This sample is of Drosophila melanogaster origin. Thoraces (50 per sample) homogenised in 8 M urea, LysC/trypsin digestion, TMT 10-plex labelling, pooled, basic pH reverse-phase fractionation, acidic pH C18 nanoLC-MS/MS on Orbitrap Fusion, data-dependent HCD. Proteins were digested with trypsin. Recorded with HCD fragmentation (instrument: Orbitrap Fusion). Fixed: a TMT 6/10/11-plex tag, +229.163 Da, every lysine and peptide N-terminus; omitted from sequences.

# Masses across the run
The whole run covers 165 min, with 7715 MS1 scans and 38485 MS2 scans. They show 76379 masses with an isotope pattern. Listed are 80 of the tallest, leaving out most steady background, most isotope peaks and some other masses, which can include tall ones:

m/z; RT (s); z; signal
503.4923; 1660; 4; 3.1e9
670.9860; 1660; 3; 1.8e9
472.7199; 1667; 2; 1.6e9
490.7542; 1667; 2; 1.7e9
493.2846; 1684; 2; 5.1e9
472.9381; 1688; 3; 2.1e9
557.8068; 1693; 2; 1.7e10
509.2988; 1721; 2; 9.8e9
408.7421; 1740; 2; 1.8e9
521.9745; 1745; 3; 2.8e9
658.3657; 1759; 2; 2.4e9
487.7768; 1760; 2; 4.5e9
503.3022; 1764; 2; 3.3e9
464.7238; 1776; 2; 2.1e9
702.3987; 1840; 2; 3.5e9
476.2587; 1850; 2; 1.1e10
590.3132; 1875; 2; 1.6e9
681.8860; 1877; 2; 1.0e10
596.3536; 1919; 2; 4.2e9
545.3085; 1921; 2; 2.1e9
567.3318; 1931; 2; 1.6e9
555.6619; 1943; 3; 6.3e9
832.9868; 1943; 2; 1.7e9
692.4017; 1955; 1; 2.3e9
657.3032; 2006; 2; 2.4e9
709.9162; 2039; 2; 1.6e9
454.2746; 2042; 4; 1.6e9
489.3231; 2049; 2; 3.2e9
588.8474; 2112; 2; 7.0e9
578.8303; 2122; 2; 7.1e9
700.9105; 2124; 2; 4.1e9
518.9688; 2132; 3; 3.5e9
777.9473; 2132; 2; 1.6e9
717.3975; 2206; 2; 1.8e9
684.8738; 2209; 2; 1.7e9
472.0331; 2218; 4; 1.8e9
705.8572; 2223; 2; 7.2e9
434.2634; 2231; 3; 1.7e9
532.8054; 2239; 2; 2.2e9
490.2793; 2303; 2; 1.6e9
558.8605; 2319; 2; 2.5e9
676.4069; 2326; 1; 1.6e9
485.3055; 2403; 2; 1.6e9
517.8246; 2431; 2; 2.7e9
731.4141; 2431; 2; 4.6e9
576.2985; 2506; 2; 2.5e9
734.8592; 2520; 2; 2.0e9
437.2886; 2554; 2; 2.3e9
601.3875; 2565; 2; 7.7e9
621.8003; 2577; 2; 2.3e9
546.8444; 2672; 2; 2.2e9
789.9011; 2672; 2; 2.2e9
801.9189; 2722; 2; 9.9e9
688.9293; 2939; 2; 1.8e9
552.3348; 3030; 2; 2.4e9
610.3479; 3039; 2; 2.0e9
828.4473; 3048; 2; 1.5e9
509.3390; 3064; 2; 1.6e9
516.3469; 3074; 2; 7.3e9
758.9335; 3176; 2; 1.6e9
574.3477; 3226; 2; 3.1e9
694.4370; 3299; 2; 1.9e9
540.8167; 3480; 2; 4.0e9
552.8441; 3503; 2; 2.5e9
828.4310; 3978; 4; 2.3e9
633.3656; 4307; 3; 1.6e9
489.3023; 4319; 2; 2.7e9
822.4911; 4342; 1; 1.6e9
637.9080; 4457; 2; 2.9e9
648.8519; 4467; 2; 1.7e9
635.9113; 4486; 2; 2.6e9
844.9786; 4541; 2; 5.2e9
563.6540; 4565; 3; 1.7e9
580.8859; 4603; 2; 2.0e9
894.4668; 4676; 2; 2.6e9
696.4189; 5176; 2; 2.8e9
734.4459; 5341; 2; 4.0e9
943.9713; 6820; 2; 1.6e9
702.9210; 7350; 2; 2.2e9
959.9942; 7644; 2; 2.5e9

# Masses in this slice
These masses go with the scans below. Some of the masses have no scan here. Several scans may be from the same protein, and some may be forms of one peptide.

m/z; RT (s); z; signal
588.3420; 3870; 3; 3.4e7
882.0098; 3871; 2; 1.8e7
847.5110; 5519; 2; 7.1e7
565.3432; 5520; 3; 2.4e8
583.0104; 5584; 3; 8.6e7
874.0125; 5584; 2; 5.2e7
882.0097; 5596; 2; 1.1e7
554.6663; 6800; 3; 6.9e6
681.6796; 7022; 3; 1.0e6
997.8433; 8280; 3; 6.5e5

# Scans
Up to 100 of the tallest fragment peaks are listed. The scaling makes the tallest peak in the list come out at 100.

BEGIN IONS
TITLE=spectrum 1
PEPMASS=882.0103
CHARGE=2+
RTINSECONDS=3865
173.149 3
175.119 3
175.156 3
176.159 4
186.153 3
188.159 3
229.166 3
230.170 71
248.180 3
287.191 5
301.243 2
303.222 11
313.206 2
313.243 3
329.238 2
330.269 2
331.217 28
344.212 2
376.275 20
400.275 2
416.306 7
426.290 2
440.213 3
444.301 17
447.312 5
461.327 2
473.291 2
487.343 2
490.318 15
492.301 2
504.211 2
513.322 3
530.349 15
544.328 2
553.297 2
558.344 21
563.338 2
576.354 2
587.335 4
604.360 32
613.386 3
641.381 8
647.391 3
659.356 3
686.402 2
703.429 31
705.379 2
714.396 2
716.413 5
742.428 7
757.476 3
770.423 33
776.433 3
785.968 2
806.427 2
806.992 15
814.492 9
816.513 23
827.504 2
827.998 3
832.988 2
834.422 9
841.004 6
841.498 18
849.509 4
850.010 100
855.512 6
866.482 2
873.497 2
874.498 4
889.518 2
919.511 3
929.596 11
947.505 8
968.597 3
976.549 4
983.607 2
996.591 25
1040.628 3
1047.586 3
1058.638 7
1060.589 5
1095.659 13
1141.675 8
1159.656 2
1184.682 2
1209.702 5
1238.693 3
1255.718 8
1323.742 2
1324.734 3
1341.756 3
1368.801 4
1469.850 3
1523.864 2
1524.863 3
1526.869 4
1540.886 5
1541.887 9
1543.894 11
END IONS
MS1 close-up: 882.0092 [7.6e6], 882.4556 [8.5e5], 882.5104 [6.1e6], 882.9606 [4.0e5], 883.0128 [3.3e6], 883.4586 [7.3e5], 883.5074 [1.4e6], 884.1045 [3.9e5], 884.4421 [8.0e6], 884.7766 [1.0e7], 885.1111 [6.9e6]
Peaks accounted for: cleaved tag 230.170 | a(1) 303.222 | b(1) 331.217 | y(1) 376.275 | a(2) 416.306 | b(2)-H2O 426.290 | b(2) 444.301 | y(2)-NH3 473.291 | y(2) 490.318 | internal-LNM[+15.9949]E 504.211 | a(3) 530.349 | b(3) 558.344 | y(3)-NH3 587.335 | y(3) 604.360 | b(4)-CH4SO 641.381 | y(4)-NH3 686.402 | y(4) 703.429 | b(4) 705.379 | b(5)-CH4SO 770.423 | a(5) 806.427 | y(5) 816.513 | b(5) 834.422 | prec-CH4SO++ 850.010 | prec-NH3++ 873.497 | a(6) 919.511 | y(6) 929.596 | b(6) 947.505 | b(7)-CH4SO 996.591 | y(7)-H2O 1040.628 | y(7) 1058.638 | b(7) 1060.589 | b(8)-CH4SO 1095.659 | y(8)-CH4SO 1141.675 | b(8) 1159.656 | b(9)-CH4SO 1209.702 | y(9)-CH4SO 1255.718 | b(10)-CH4SO 1323.742 | y(10)-CH4SO 1368.801
Assignment: TLNM[+15.9949]EIIVNNK (99%)

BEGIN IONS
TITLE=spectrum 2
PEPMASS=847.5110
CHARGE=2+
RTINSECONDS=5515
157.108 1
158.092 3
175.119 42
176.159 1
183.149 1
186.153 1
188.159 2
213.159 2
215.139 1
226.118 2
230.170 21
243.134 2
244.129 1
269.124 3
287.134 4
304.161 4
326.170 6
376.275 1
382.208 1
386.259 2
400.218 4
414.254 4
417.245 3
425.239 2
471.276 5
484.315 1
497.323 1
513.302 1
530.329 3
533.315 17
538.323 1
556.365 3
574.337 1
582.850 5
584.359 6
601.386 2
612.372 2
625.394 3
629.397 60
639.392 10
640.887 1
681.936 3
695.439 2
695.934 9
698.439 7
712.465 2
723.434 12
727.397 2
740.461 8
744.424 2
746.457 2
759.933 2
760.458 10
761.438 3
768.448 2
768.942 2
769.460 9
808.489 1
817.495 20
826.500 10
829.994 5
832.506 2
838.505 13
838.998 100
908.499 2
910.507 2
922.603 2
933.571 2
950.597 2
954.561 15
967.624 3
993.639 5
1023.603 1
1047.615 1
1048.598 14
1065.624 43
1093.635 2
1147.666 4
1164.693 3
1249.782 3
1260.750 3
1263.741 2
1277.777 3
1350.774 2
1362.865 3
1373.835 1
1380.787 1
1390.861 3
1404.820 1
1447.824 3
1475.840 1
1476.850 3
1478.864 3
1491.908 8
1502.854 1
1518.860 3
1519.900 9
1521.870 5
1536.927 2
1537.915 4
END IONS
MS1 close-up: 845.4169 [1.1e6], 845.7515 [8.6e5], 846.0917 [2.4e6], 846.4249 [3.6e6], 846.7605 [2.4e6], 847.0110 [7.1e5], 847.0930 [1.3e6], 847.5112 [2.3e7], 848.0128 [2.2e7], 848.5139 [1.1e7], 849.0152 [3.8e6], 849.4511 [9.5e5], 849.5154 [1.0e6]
Peaks accounted for: y(1)-H2O 157.108 | y(1)-NH3 158.092 | y(1) 175.119 | internal-VL 213.159 | internal-LE-CO 215.139 | cleaved tag 230.170 | internal-LE 243.134 | y(2)-NH3 287.134 | y(2) 304.161 | internal-PID 326.170 | a(2) 386.259 | y(3)-NH3 400.218 | b(2) 414.254 | y(3) 417.245 | internal-PIDV 425.239 | b(3) 471.276 | y(4)-NH3 513.302 | y(4) 530.329 | b(8)++ 533.315 | internal-PIDVL 538.323 | a(4) 556.365 | b(9)-NH3++ 574.337 | b(9)++ 582.850 | b(4) 584.359 | y(10)++ 612.372 | y(5) 629.397 | b(10)++ 639.392 | y(11)++ 640.887 | b(11)++ 695.934 | a(5) 712.465 | b(5)-NH3 723.434 | y(6)-NH3 727.397 | b(5) 740.461 | y(6) 744.424 | b(12)++ 760.458 | prec-H2O++ 838.505 | prec-NH3++ 838.998 | a(7) 922.603 | b(7)-NH3 933.571 | b(7) 950.597 | y(8) 954.561 | b(8)-H2O 1047.615 | b(8)-NH3 1048.598 | b(8) 1065.624 | y(9)-NH3 1093.635 | b(9)-NH3 1147.666 | b(9) 1164.693 | a(10) 1249.782 | b(10)-NH3 1260.750 | y(11)-NH3 1263.741 | b(10) 1277.777 | y(12)-NH3 1350.774 | a(11) 1362.865 | b(11)-NH3 1373.835 | b(11) 1390.861 | a(12) 1491.908 | b(12) 1519.900
Assignment: PSGIRPIDVLLER (99%)

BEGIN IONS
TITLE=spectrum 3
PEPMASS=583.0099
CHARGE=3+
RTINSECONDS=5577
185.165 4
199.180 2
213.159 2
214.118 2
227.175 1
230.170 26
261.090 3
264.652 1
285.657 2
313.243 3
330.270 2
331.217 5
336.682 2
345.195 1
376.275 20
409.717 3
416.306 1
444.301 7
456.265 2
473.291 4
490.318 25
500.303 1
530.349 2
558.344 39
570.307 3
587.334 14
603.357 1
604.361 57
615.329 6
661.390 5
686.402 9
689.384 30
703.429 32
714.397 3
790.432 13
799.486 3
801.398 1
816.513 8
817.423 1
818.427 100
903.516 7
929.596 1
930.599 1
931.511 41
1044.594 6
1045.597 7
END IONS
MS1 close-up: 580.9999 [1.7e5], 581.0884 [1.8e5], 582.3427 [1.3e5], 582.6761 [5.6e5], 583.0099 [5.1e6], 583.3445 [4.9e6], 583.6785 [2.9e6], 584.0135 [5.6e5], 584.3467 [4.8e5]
Compared with scan 1, the neutral mass is about 16.00 Da lighter. Recurring here: that scan's b(2), b(3), y(1), y(2), y(3), y(4), y(5) and y(6). Moved by the same mass: scan 1's b(4) to 689.384, b(5) to 818.427, b(6) to 931.511, b(7) to 1044.594.
Peaks accounted for: internal-IV-CO 185.165 | internal-II-CO 199.180 | internal-IV 213.159 | internal-VN 214.118 | internal-II 227.175 | cleaved tag 230.170 | internal-ME 261.090 | b(1) 331.217 | y(1) 376.275 | a(2) 416.306 | b(2) 444.301 | y(2)-NH3 473.291 | y(2) 490.318 | a(3) 530.349 | b(3) 558.344 | y(3)-NH3 587.334 | y(3) 604.361 | a(4) 661.390 | y(4)-NH3 686.402 | b(4) 689.384 | y(4) 703.429 | a(5) 790.432 | y(5)-NH3 799.486 | b(5)-NH3 801.398 | y(5) 816.513 | b(5) 818.427 | a(6) 903.516 | y(6) 929.596 | y(6) isotope 930.599 | b(6) 931.511 | b(7) 1044.594 | b(7) isotope 1045.597
Assignment: TLNMEIIVNNK (99%)

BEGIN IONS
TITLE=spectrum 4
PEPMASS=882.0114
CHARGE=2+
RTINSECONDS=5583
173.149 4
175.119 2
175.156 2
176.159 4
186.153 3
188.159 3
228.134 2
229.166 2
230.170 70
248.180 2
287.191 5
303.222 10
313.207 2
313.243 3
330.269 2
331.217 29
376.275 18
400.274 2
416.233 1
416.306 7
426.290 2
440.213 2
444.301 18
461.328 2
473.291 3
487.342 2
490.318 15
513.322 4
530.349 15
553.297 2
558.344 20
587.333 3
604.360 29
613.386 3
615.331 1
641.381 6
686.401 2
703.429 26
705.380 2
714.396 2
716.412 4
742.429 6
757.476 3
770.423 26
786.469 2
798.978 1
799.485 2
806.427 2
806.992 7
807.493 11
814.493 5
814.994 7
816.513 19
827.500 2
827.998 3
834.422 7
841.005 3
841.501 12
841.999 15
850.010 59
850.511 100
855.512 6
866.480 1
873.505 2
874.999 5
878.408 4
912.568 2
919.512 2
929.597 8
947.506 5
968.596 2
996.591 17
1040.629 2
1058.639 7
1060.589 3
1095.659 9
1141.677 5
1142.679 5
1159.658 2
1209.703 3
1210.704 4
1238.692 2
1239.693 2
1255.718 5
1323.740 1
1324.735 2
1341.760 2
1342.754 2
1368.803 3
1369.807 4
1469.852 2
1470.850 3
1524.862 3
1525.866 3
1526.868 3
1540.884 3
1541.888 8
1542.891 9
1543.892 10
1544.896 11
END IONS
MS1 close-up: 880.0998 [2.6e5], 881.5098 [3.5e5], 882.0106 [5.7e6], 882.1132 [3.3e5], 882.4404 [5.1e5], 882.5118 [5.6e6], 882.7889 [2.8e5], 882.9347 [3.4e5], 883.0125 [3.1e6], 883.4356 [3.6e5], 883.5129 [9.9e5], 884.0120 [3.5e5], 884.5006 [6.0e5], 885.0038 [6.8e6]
The same precursor as scan 1, but 29 min later. The peaks in common include scan 1's b(8), y(1), y(2), y(3), y(4), y(5), y(6) and y(7).
Peaks accounted for: cleaved tag 230.170 | a(1) 303.222 | b(1) 331.217 | y(1) 376.275 | a(2) 416.306 | b(2)-H2O 426.290 | b(2) 444.301 | y(2)-NH3 473.291 | y(2) 490.318 | a(3) 530.349 | b(3) 558.344 | y(3)-NH3 587.333 | y(3) 604.360 | b(4)-CH4SO 641.381 | y(4)-NH3 686.401 | y(4) 703.429 | b(4) 705.380 | b(5)-CH4SO 770.423 | y(5)-NH3 799.485 | a(5) 806.427 | y(5) 816.513 | b(5) 834.422 | prec-CH4SO++ 850.010 | prec-CH4SO++ isotope 850.511 | y(6)-NH3 912.568 | a(6) 919.512 | y(6) 929.597 | b(6) 947.506 | b(7)-CH4SO 996.591 | y(7)-H2O 1040.629 | y(7) 1058.639 | b(7) 1060.589 | b(8)-CH4SO 1095.659 | y(8)-CH4SO 1141.677 | y(8)-CH4SO isotope 1142.679 | b(8) 1159.658 | b(9)-CH4SO 1209.703 | b(9)-CH4SO isotope 1210.704 | y(9)-CH4SO 1255.718 | b(10)-CH4SO 1323.740 | y(10)-CH4SO 1368.803 | y(10)-CH4SO isotope 1369.807
Assignment: TLNM[+15.9949]EIIVNNK (99%)

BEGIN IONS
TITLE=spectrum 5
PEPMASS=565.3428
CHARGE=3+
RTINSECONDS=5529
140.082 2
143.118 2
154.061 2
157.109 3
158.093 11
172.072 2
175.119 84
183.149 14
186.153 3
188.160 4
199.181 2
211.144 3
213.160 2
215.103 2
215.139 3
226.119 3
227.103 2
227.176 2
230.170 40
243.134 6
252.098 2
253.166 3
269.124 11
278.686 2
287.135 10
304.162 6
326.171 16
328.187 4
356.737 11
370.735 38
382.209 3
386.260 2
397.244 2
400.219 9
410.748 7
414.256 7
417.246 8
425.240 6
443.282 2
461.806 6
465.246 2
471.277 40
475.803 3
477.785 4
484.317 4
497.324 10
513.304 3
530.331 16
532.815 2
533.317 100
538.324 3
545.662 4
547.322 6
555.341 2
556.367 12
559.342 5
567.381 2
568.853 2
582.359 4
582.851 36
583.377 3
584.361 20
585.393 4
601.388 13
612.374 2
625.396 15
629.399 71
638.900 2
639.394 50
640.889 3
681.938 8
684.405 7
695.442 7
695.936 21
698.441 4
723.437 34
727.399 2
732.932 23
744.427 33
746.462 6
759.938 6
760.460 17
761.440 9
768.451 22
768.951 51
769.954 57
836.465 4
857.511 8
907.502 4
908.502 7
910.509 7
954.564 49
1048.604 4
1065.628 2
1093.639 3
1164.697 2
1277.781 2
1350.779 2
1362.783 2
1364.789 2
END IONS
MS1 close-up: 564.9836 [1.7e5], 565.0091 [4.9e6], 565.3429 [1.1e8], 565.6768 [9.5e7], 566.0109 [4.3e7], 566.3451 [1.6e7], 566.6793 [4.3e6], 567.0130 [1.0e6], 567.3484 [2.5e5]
The same neutral mass as scan 2, at another charge and at about the same time. The peaks in common include that scan's y(2), y(3), y(4), y(5), y(6), y(8), y(10)++ and y(11)++.
Peaks accounted for: y(1)-H2O 157.109 | y(1)-NH3 158.093 | y(1) 175.119 | internal-PI-CO 183.149 | internal-LL-CO 199.181 | internal-PI 211.144 | internal-VL 213.160 | internal-DV 215.103 | internal-LE-CO 215.139 | internal-LL 227.176 | cleaved tag 230.170 | internal-LE 243.134 | y(2)-NH3 287.135 | y(2) 304.162 | internal-PID 326.171 | internal-IDV 328.187 | b(5)++ 370.735 | a(2) 386.260 | y(3)-NH3 400.219 | b(6)-NH3++ 410.748 | b(2) 414.256 | y(3) 417.246 | internal-PIDV 425.240 | a(3) 443.282 | b(3) 471.277 | b(7)++ 475.803 | y(8)++ 477.785 | y(4)-NH3 513.304 | y(4) 530.331 | b(8)++ 533.317 | internal-PIDVL 538.324 | y(9)-NH3++ 547.322 | a(4) 556.367 | prec-H2O+++ 559.342 | b(9)++ 582.851 | b(4) 584.361 | y(10)++ 612.374 | y(5) 629.399 | b(10)++ 639.394 | y(11)++ 640.889 | y(12)++ 684.405 | b(11)++ 695.936 | b(5)-NH3 723.437 | y(6)-NH3 727.399 | y(6) 744.427 | b(12)++ 760.460 | y(7) 857.511 | y(8) 954.564 | b(8)-NH3 1048.604 | b(8) 1065.628 | y(9)-NH3 1093.639 | b(9) 1164.697 | b(10) 1277.781 | y(12)-NH3 1350.779
Assignment: PSGIRPIDVLLER (99%)

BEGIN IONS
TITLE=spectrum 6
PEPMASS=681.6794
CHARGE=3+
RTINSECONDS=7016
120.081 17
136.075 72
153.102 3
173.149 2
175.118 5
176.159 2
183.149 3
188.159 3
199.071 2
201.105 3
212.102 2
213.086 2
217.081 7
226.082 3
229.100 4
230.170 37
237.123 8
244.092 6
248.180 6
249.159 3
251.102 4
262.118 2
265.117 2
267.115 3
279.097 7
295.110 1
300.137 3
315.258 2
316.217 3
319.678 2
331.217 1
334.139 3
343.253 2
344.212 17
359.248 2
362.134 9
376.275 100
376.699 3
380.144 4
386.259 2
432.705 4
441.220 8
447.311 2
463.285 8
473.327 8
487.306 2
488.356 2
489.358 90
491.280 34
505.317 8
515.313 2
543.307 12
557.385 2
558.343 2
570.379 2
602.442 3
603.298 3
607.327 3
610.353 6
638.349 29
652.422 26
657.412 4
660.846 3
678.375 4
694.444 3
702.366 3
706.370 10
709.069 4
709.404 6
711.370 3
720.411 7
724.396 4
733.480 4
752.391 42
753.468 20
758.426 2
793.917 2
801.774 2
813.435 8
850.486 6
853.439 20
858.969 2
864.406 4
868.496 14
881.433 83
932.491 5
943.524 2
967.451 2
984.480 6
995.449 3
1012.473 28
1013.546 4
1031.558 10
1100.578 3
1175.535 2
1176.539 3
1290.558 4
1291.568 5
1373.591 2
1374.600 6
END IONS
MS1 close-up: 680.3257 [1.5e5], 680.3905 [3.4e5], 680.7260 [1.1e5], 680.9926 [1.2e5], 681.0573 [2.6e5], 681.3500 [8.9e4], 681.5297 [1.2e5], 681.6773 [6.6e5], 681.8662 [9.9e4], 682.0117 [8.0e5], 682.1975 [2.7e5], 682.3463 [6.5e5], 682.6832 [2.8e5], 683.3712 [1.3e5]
Peaks accounted for: immonium F 120.081 | immonium Y 136.075 | internal-DT-H2O 199.071 | internal-DT 217.081 | internal-NE-H2O 226.082 | cleaved tag 230.170 | internal-TY-CO 237.123 | internal-NE 244.092 | internal-YD-CO 251.102 | internal-FN 262.118 | internal-TY 265.117 | internal-MY-CO 267.115 | internal-YD 279.097 | internal-MY 295.110 | a(1) 316.217 | b(1) 344.212 | y(1)-NH3 359.248 | internal-YDT-H2O 362.134 | y(1) 376.275 | internal-YDT 380.144 | a(2) 463.285 | y(2) 489.358 | b(2) 491.280 | a(3) 610.353 | b(3) 638.349 | y(3) 652.422 | a(4) 724.396 | b(4) 752.391 | y(4) 753.468 | y(5)-H2O 850.486 | a(5) 853.439 | b(5)-NH3 864.406 | y(5) 868.496 | b(5) 881.433 | a(6) 984.480 | b(6)-NH3 995.449 | b(6) 1012.473 | y(6)-H2O 1013.546 | y(6) 1031.558 | b(7) 1175.535 | b(8) 1290.558 | b(8) isotope 1291.568 | b(9)-H2O 1373.591
Assignment: NFFNEMYDTYIK (99%)

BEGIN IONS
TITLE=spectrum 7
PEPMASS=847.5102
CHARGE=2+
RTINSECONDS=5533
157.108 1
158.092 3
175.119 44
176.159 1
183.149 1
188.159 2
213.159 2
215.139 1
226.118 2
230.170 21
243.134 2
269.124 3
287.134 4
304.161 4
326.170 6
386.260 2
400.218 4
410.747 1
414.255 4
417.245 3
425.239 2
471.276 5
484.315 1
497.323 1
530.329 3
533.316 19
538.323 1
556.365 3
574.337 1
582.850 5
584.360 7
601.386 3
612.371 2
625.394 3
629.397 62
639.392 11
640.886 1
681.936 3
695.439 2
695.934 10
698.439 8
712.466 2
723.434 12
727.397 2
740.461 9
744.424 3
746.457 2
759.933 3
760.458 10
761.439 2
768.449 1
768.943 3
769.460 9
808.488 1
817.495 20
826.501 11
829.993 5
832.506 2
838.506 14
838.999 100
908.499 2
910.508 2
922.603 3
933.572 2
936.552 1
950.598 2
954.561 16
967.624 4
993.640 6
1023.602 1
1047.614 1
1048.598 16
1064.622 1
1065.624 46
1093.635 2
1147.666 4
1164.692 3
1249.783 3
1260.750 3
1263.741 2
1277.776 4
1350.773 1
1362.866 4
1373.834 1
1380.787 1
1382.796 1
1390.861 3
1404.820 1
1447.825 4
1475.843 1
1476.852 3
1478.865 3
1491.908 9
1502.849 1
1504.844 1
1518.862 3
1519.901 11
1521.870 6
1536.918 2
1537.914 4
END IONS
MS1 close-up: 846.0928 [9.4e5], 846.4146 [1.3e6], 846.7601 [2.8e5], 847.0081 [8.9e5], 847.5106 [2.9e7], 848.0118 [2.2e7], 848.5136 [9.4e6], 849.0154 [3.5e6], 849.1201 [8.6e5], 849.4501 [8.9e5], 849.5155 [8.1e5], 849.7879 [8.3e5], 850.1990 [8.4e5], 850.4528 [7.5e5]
The same neutral mass as scan 5, at another charge and at about the same time. The peaks in common include that scan's y(2), y(3), y(4), y(5), y(6), y(8), y(10)++ and y(11)++.
Peaks accounted for: y(1)-H2O 157.108 | y(1)-NH3 158.092 | y(1) 175.119 | internal-VL 213.159 | internal-LE-CO 215.139 | cleaved tag 230.170 | internal-LE 243.134 | y(2)-NH3 287.134 | y(2) 304.161 | internal-PID 326.170 | a(2) 386.260 | y(3)-NH3 400.218 | b(6)-NH3++ 410.747 | b(2) 414.255 | y(3) 417.245 | internal-PIDV 425.239 | b(3) 471.276 | y(4) 530.329 | b(8)++ 533.316 | internal-PIDVL 538.323 | a(4) 556.365 | b(9)-NH3++ 574.337 | b(9)++ 582.850 | b(4) 584.360 | y(10)++ 612.371 | y(5) 629.397 | b(10)++ 639.392 | y(11)++ 640.886 | b(11)++ 695.934 | a(5) 712.466 | b(5)-NH3 723.434 | y(6)-NH3 727.397 | b(5) 740.461 | y(6) 744.424 | b(12)++ 760.458 | prec-H2O++ 838.506 | prec-NH3++ 838.999 | a(7) 922.603 | b(7)-NH3 933.572 | y(8)-H2O 936.552 | b(7) 950.598 | y(8) 954.561 | b(8)-H2O 1047.614 | b(8)-NH3 1048.598 | b(8) 1065.624 | y(9)-NH3 1093.635 | b(9)-NH3 1147.666 | b(9) 1164.692 | a(10) 1249.783 | b(10)-NH3 1260.750 | y(11)-NH3 1263.741 | b(10) 1277.776 | y(12)-NH3 1350.773 | a(11) 1362.866 | b(11)-NH3 1373.834 | b(11) 1390.861 | a(12) 1491.908 | b(12) 1519.901
Assignment: PSGIRPIDVLLER (99%)

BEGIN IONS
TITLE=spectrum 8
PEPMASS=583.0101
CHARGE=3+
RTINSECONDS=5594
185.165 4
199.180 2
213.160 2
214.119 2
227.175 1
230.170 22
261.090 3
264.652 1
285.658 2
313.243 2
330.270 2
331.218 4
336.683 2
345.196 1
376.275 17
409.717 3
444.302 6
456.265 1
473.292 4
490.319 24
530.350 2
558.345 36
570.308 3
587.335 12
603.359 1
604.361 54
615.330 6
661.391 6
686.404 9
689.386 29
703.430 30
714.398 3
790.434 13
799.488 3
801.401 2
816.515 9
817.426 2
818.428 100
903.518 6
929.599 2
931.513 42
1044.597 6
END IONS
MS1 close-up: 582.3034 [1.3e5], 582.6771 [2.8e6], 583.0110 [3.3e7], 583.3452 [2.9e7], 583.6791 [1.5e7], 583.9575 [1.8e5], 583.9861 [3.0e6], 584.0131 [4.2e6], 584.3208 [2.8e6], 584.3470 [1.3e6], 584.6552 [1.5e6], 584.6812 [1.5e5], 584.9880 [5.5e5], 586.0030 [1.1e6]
The same precursor as scan 3 and at about the same time. Shared peaks include scan 3's b(6), b(7), y(1), y(2), y(3), y(4), y(5) and y(6).
Peaks accounted for: internal-IV-CO 185.165 | internal-II-CO 199.180 | internal-IV 213.160 | internal-VN 214.119 | internal-II 227.175 | cleaved tag 230.170 | internal-ME 261.090 | b(1) 331.218 | y(1) 376.275 | b(2) 444.302 | y(2)-NH3 473.292 | y(2) 490.319 | a(3) 530.350 | b(3) 558.345 | y(3)-NH3 587.335 | y(3) 604.361 | a(4) 661.391 | y(4)-NH3 686.404 | b(4) 689.386 | y(4) 703.430 | a(5) 790.434 | y(5)-NH3 799.488 | b(5)-NH3 801.401 | y(5) 816.515 | b(5) 818.428 | a(6) 903.518 | y(6) 929.599 | b(6) 931.513 | b(7) 1044.597
Assignment: TLNMEIIVNNK (99%)

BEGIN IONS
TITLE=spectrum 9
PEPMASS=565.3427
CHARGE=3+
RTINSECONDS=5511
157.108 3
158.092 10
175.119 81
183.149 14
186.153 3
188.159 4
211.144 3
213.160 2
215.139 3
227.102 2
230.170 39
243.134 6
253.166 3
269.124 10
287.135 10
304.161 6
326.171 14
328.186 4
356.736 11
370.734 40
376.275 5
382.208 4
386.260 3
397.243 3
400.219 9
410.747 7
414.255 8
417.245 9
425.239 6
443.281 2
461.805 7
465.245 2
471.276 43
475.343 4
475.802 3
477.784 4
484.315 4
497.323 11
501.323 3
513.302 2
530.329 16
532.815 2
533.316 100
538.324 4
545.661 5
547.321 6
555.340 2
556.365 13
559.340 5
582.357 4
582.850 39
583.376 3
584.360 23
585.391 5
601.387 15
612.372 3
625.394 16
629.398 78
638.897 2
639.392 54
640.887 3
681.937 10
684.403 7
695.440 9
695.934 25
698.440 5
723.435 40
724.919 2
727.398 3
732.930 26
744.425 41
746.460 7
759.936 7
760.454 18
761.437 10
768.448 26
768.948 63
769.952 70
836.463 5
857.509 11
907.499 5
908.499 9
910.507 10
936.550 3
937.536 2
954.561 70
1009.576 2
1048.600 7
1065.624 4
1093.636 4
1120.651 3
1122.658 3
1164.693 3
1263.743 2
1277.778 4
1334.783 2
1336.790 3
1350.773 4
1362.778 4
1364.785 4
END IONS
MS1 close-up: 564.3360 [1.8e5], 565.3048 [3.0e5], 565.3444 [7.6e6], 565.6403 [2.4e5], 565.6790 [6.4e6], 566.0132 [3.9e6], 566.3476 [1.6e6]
The same precursor as scan 5 and at about the same time. Recurring here: scan 5's y(5), y(6), y(7), y(8), y(8)++, y(10)++, y(11)++ and y(12)++.
Peaks accounted for: y(1)-H2O 157.108 | y(1)-NH3 158.092 | y(1) 175.119 | internal-PI-CO 183.149 | internal-PI 211.144 | internal-VL 213.160 | internal-LE-CO 215.139 | cleaved tag 230.170 | internal-LE 243.134 | y(2)-NH3 287.135 | y(2) 304.161 | internal-PID 326.171 | internal-IDV 328.186 | b(5)++ 370.734 | a(2) 386.260 | y(3)-NH3 400.219 | b(6)-NH3++ 410.747 | b(2) 414.255 | y(3) 417.245 | internal-PIDV 425.239 | a(3) 443.281 | b(3) 471.276 | b(7)++ 475.802 | y(8)++ 477.784 | y(4)-NH3 513.302 | y(4) 530.329 | b(8)++ 533.316 | internal-PIDVL 538.324 | y(9)-NH3++ 547.321 | a(4) 556.365 | prec-H2O+++ 559.340 | b(9)++ 582.850 | b(4) 584.360 | y(10)++ 612.372 | y(5) 629.398 | b(10)++ 639.392 | y(11)++ 640.887 | y(12)++ 684.403 | b(11)++ 695.934 | b(5)-NH3 723.435 | y(6)-NH3 727.398 | y(6) 744.425 | b(12)++ 760.454 | y(7) 857.509 | y(8)-H2O 936.550 | y(8)-NH3 937.536 | y(8) 954.561 | b(8)-NH3 1048.600 | b(8) 1065.624 | y(9)-NH3 1093.636 | b(9) 1164.693 | y(11)-NH3 1263.743 | b(10) 1277.778 | y(12)-NH3 1350.773
Assignment: PSGIRPIDVLLER (99%)

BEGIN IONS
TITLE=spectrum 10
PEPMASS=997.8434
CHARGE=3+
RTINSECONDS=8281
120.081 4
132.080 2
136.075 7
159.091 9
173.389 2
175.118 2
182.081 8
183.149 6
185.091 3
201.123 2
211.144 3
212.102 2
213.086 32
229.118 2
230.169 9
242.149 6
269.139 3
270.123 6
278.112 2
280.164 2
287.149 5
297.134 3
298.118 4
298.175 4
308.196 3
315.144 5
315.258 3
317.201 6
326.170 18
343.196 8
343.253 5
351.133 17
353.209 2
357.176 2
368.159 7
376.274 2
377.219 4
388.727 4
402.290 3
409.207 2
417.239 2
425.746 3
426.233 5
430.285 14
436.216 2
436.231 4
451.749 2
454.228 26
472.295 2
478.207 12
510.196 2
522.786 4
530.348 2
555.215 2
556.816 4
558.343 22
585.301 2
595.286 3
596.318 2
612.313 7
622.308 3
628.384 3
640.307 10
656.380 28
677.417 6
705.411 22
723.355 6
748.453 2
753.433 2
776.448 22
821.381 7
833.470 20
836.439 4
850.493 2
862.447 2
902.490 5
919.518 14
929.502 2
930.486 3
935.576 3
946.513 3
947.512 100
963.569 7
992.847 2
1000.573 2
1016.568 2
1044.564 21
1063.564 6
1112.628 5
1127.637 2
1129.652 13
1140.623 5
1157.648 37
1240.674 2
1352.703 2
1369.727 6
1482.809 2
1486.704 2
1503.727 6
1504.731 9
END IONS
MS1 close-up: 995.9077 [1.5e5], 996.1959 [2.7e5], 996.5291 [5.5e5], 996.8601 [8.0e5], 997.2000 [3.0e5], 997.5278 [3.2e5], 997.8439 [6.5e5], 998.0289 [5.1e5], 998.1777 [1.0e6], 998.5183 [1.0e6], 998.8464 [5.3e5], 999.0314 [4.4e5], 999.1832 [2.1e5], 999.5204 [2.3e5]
Peaks accounted for: immonium F 120.081 | immonium Y 136.075 | immonium W 159.091 | y(1) 175.118 | cleaved tag 230.169 | a(1) 315.258 | b(1) 343.253 | a(2) 402.290 | b(2) 430.285 | y(4) 436.231 | y(5) 622.308 | a(4) 628.384 | b(4) 656.380 | y(6) 723.355 | b(5) 753.433 | y(7) 836.439 | a(7) 935.576 | b(7) 963.569 | y(9) 1063.564 | b(9) 1240.674 | b(10)-H2O 1369.727 | y(13)-NH3 1486.704 | y(13) 1503.727 | y(13) isotope 1504.731
Assignment: LSPEPPIYNFTPNNDNLITWGGFR (99%)

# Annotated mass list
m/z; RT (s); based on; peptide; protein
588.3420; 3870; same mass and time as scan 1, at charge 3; TLNM[+15.9949]EIIVNNK; Ugp
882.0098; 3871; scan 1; TLNM[+15.9949]EIIVNNK; Ugp
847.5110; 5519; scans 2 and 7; PSGIRPIDVLLER; Ugp
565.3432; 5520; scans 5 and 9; PSGIRPIDVLLER; Ugp
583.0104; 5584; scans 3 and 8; TLNMEIIVNNK; Ugp
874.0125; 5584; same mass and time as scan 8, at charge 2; TLNMEIIVNNK; Ugp
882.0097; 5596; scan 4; TLNM[+15.9949]EIIVNNK; Ugp
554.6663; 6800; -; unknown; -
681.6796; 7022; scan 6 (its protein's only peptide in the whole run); NFFNEMYDTYIK; Trs20 (rests on one peptide)
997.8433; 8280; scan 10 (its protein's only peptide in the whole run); LSPEPPIYNFTPNNDNLITWGGFR; Fatty acyl-CoA reductase (Q9VG87) (rests on one peptide)

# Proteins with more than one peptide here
- Scans 1, 2, 3, 4, 5, 7, 8 and 9: 2 peptides of UTP--glucose-1-phosphate uridylyltransferase (Ugp, Q9VSW1). These scans cover residues 2-14 and 358-368 of its 520 residues.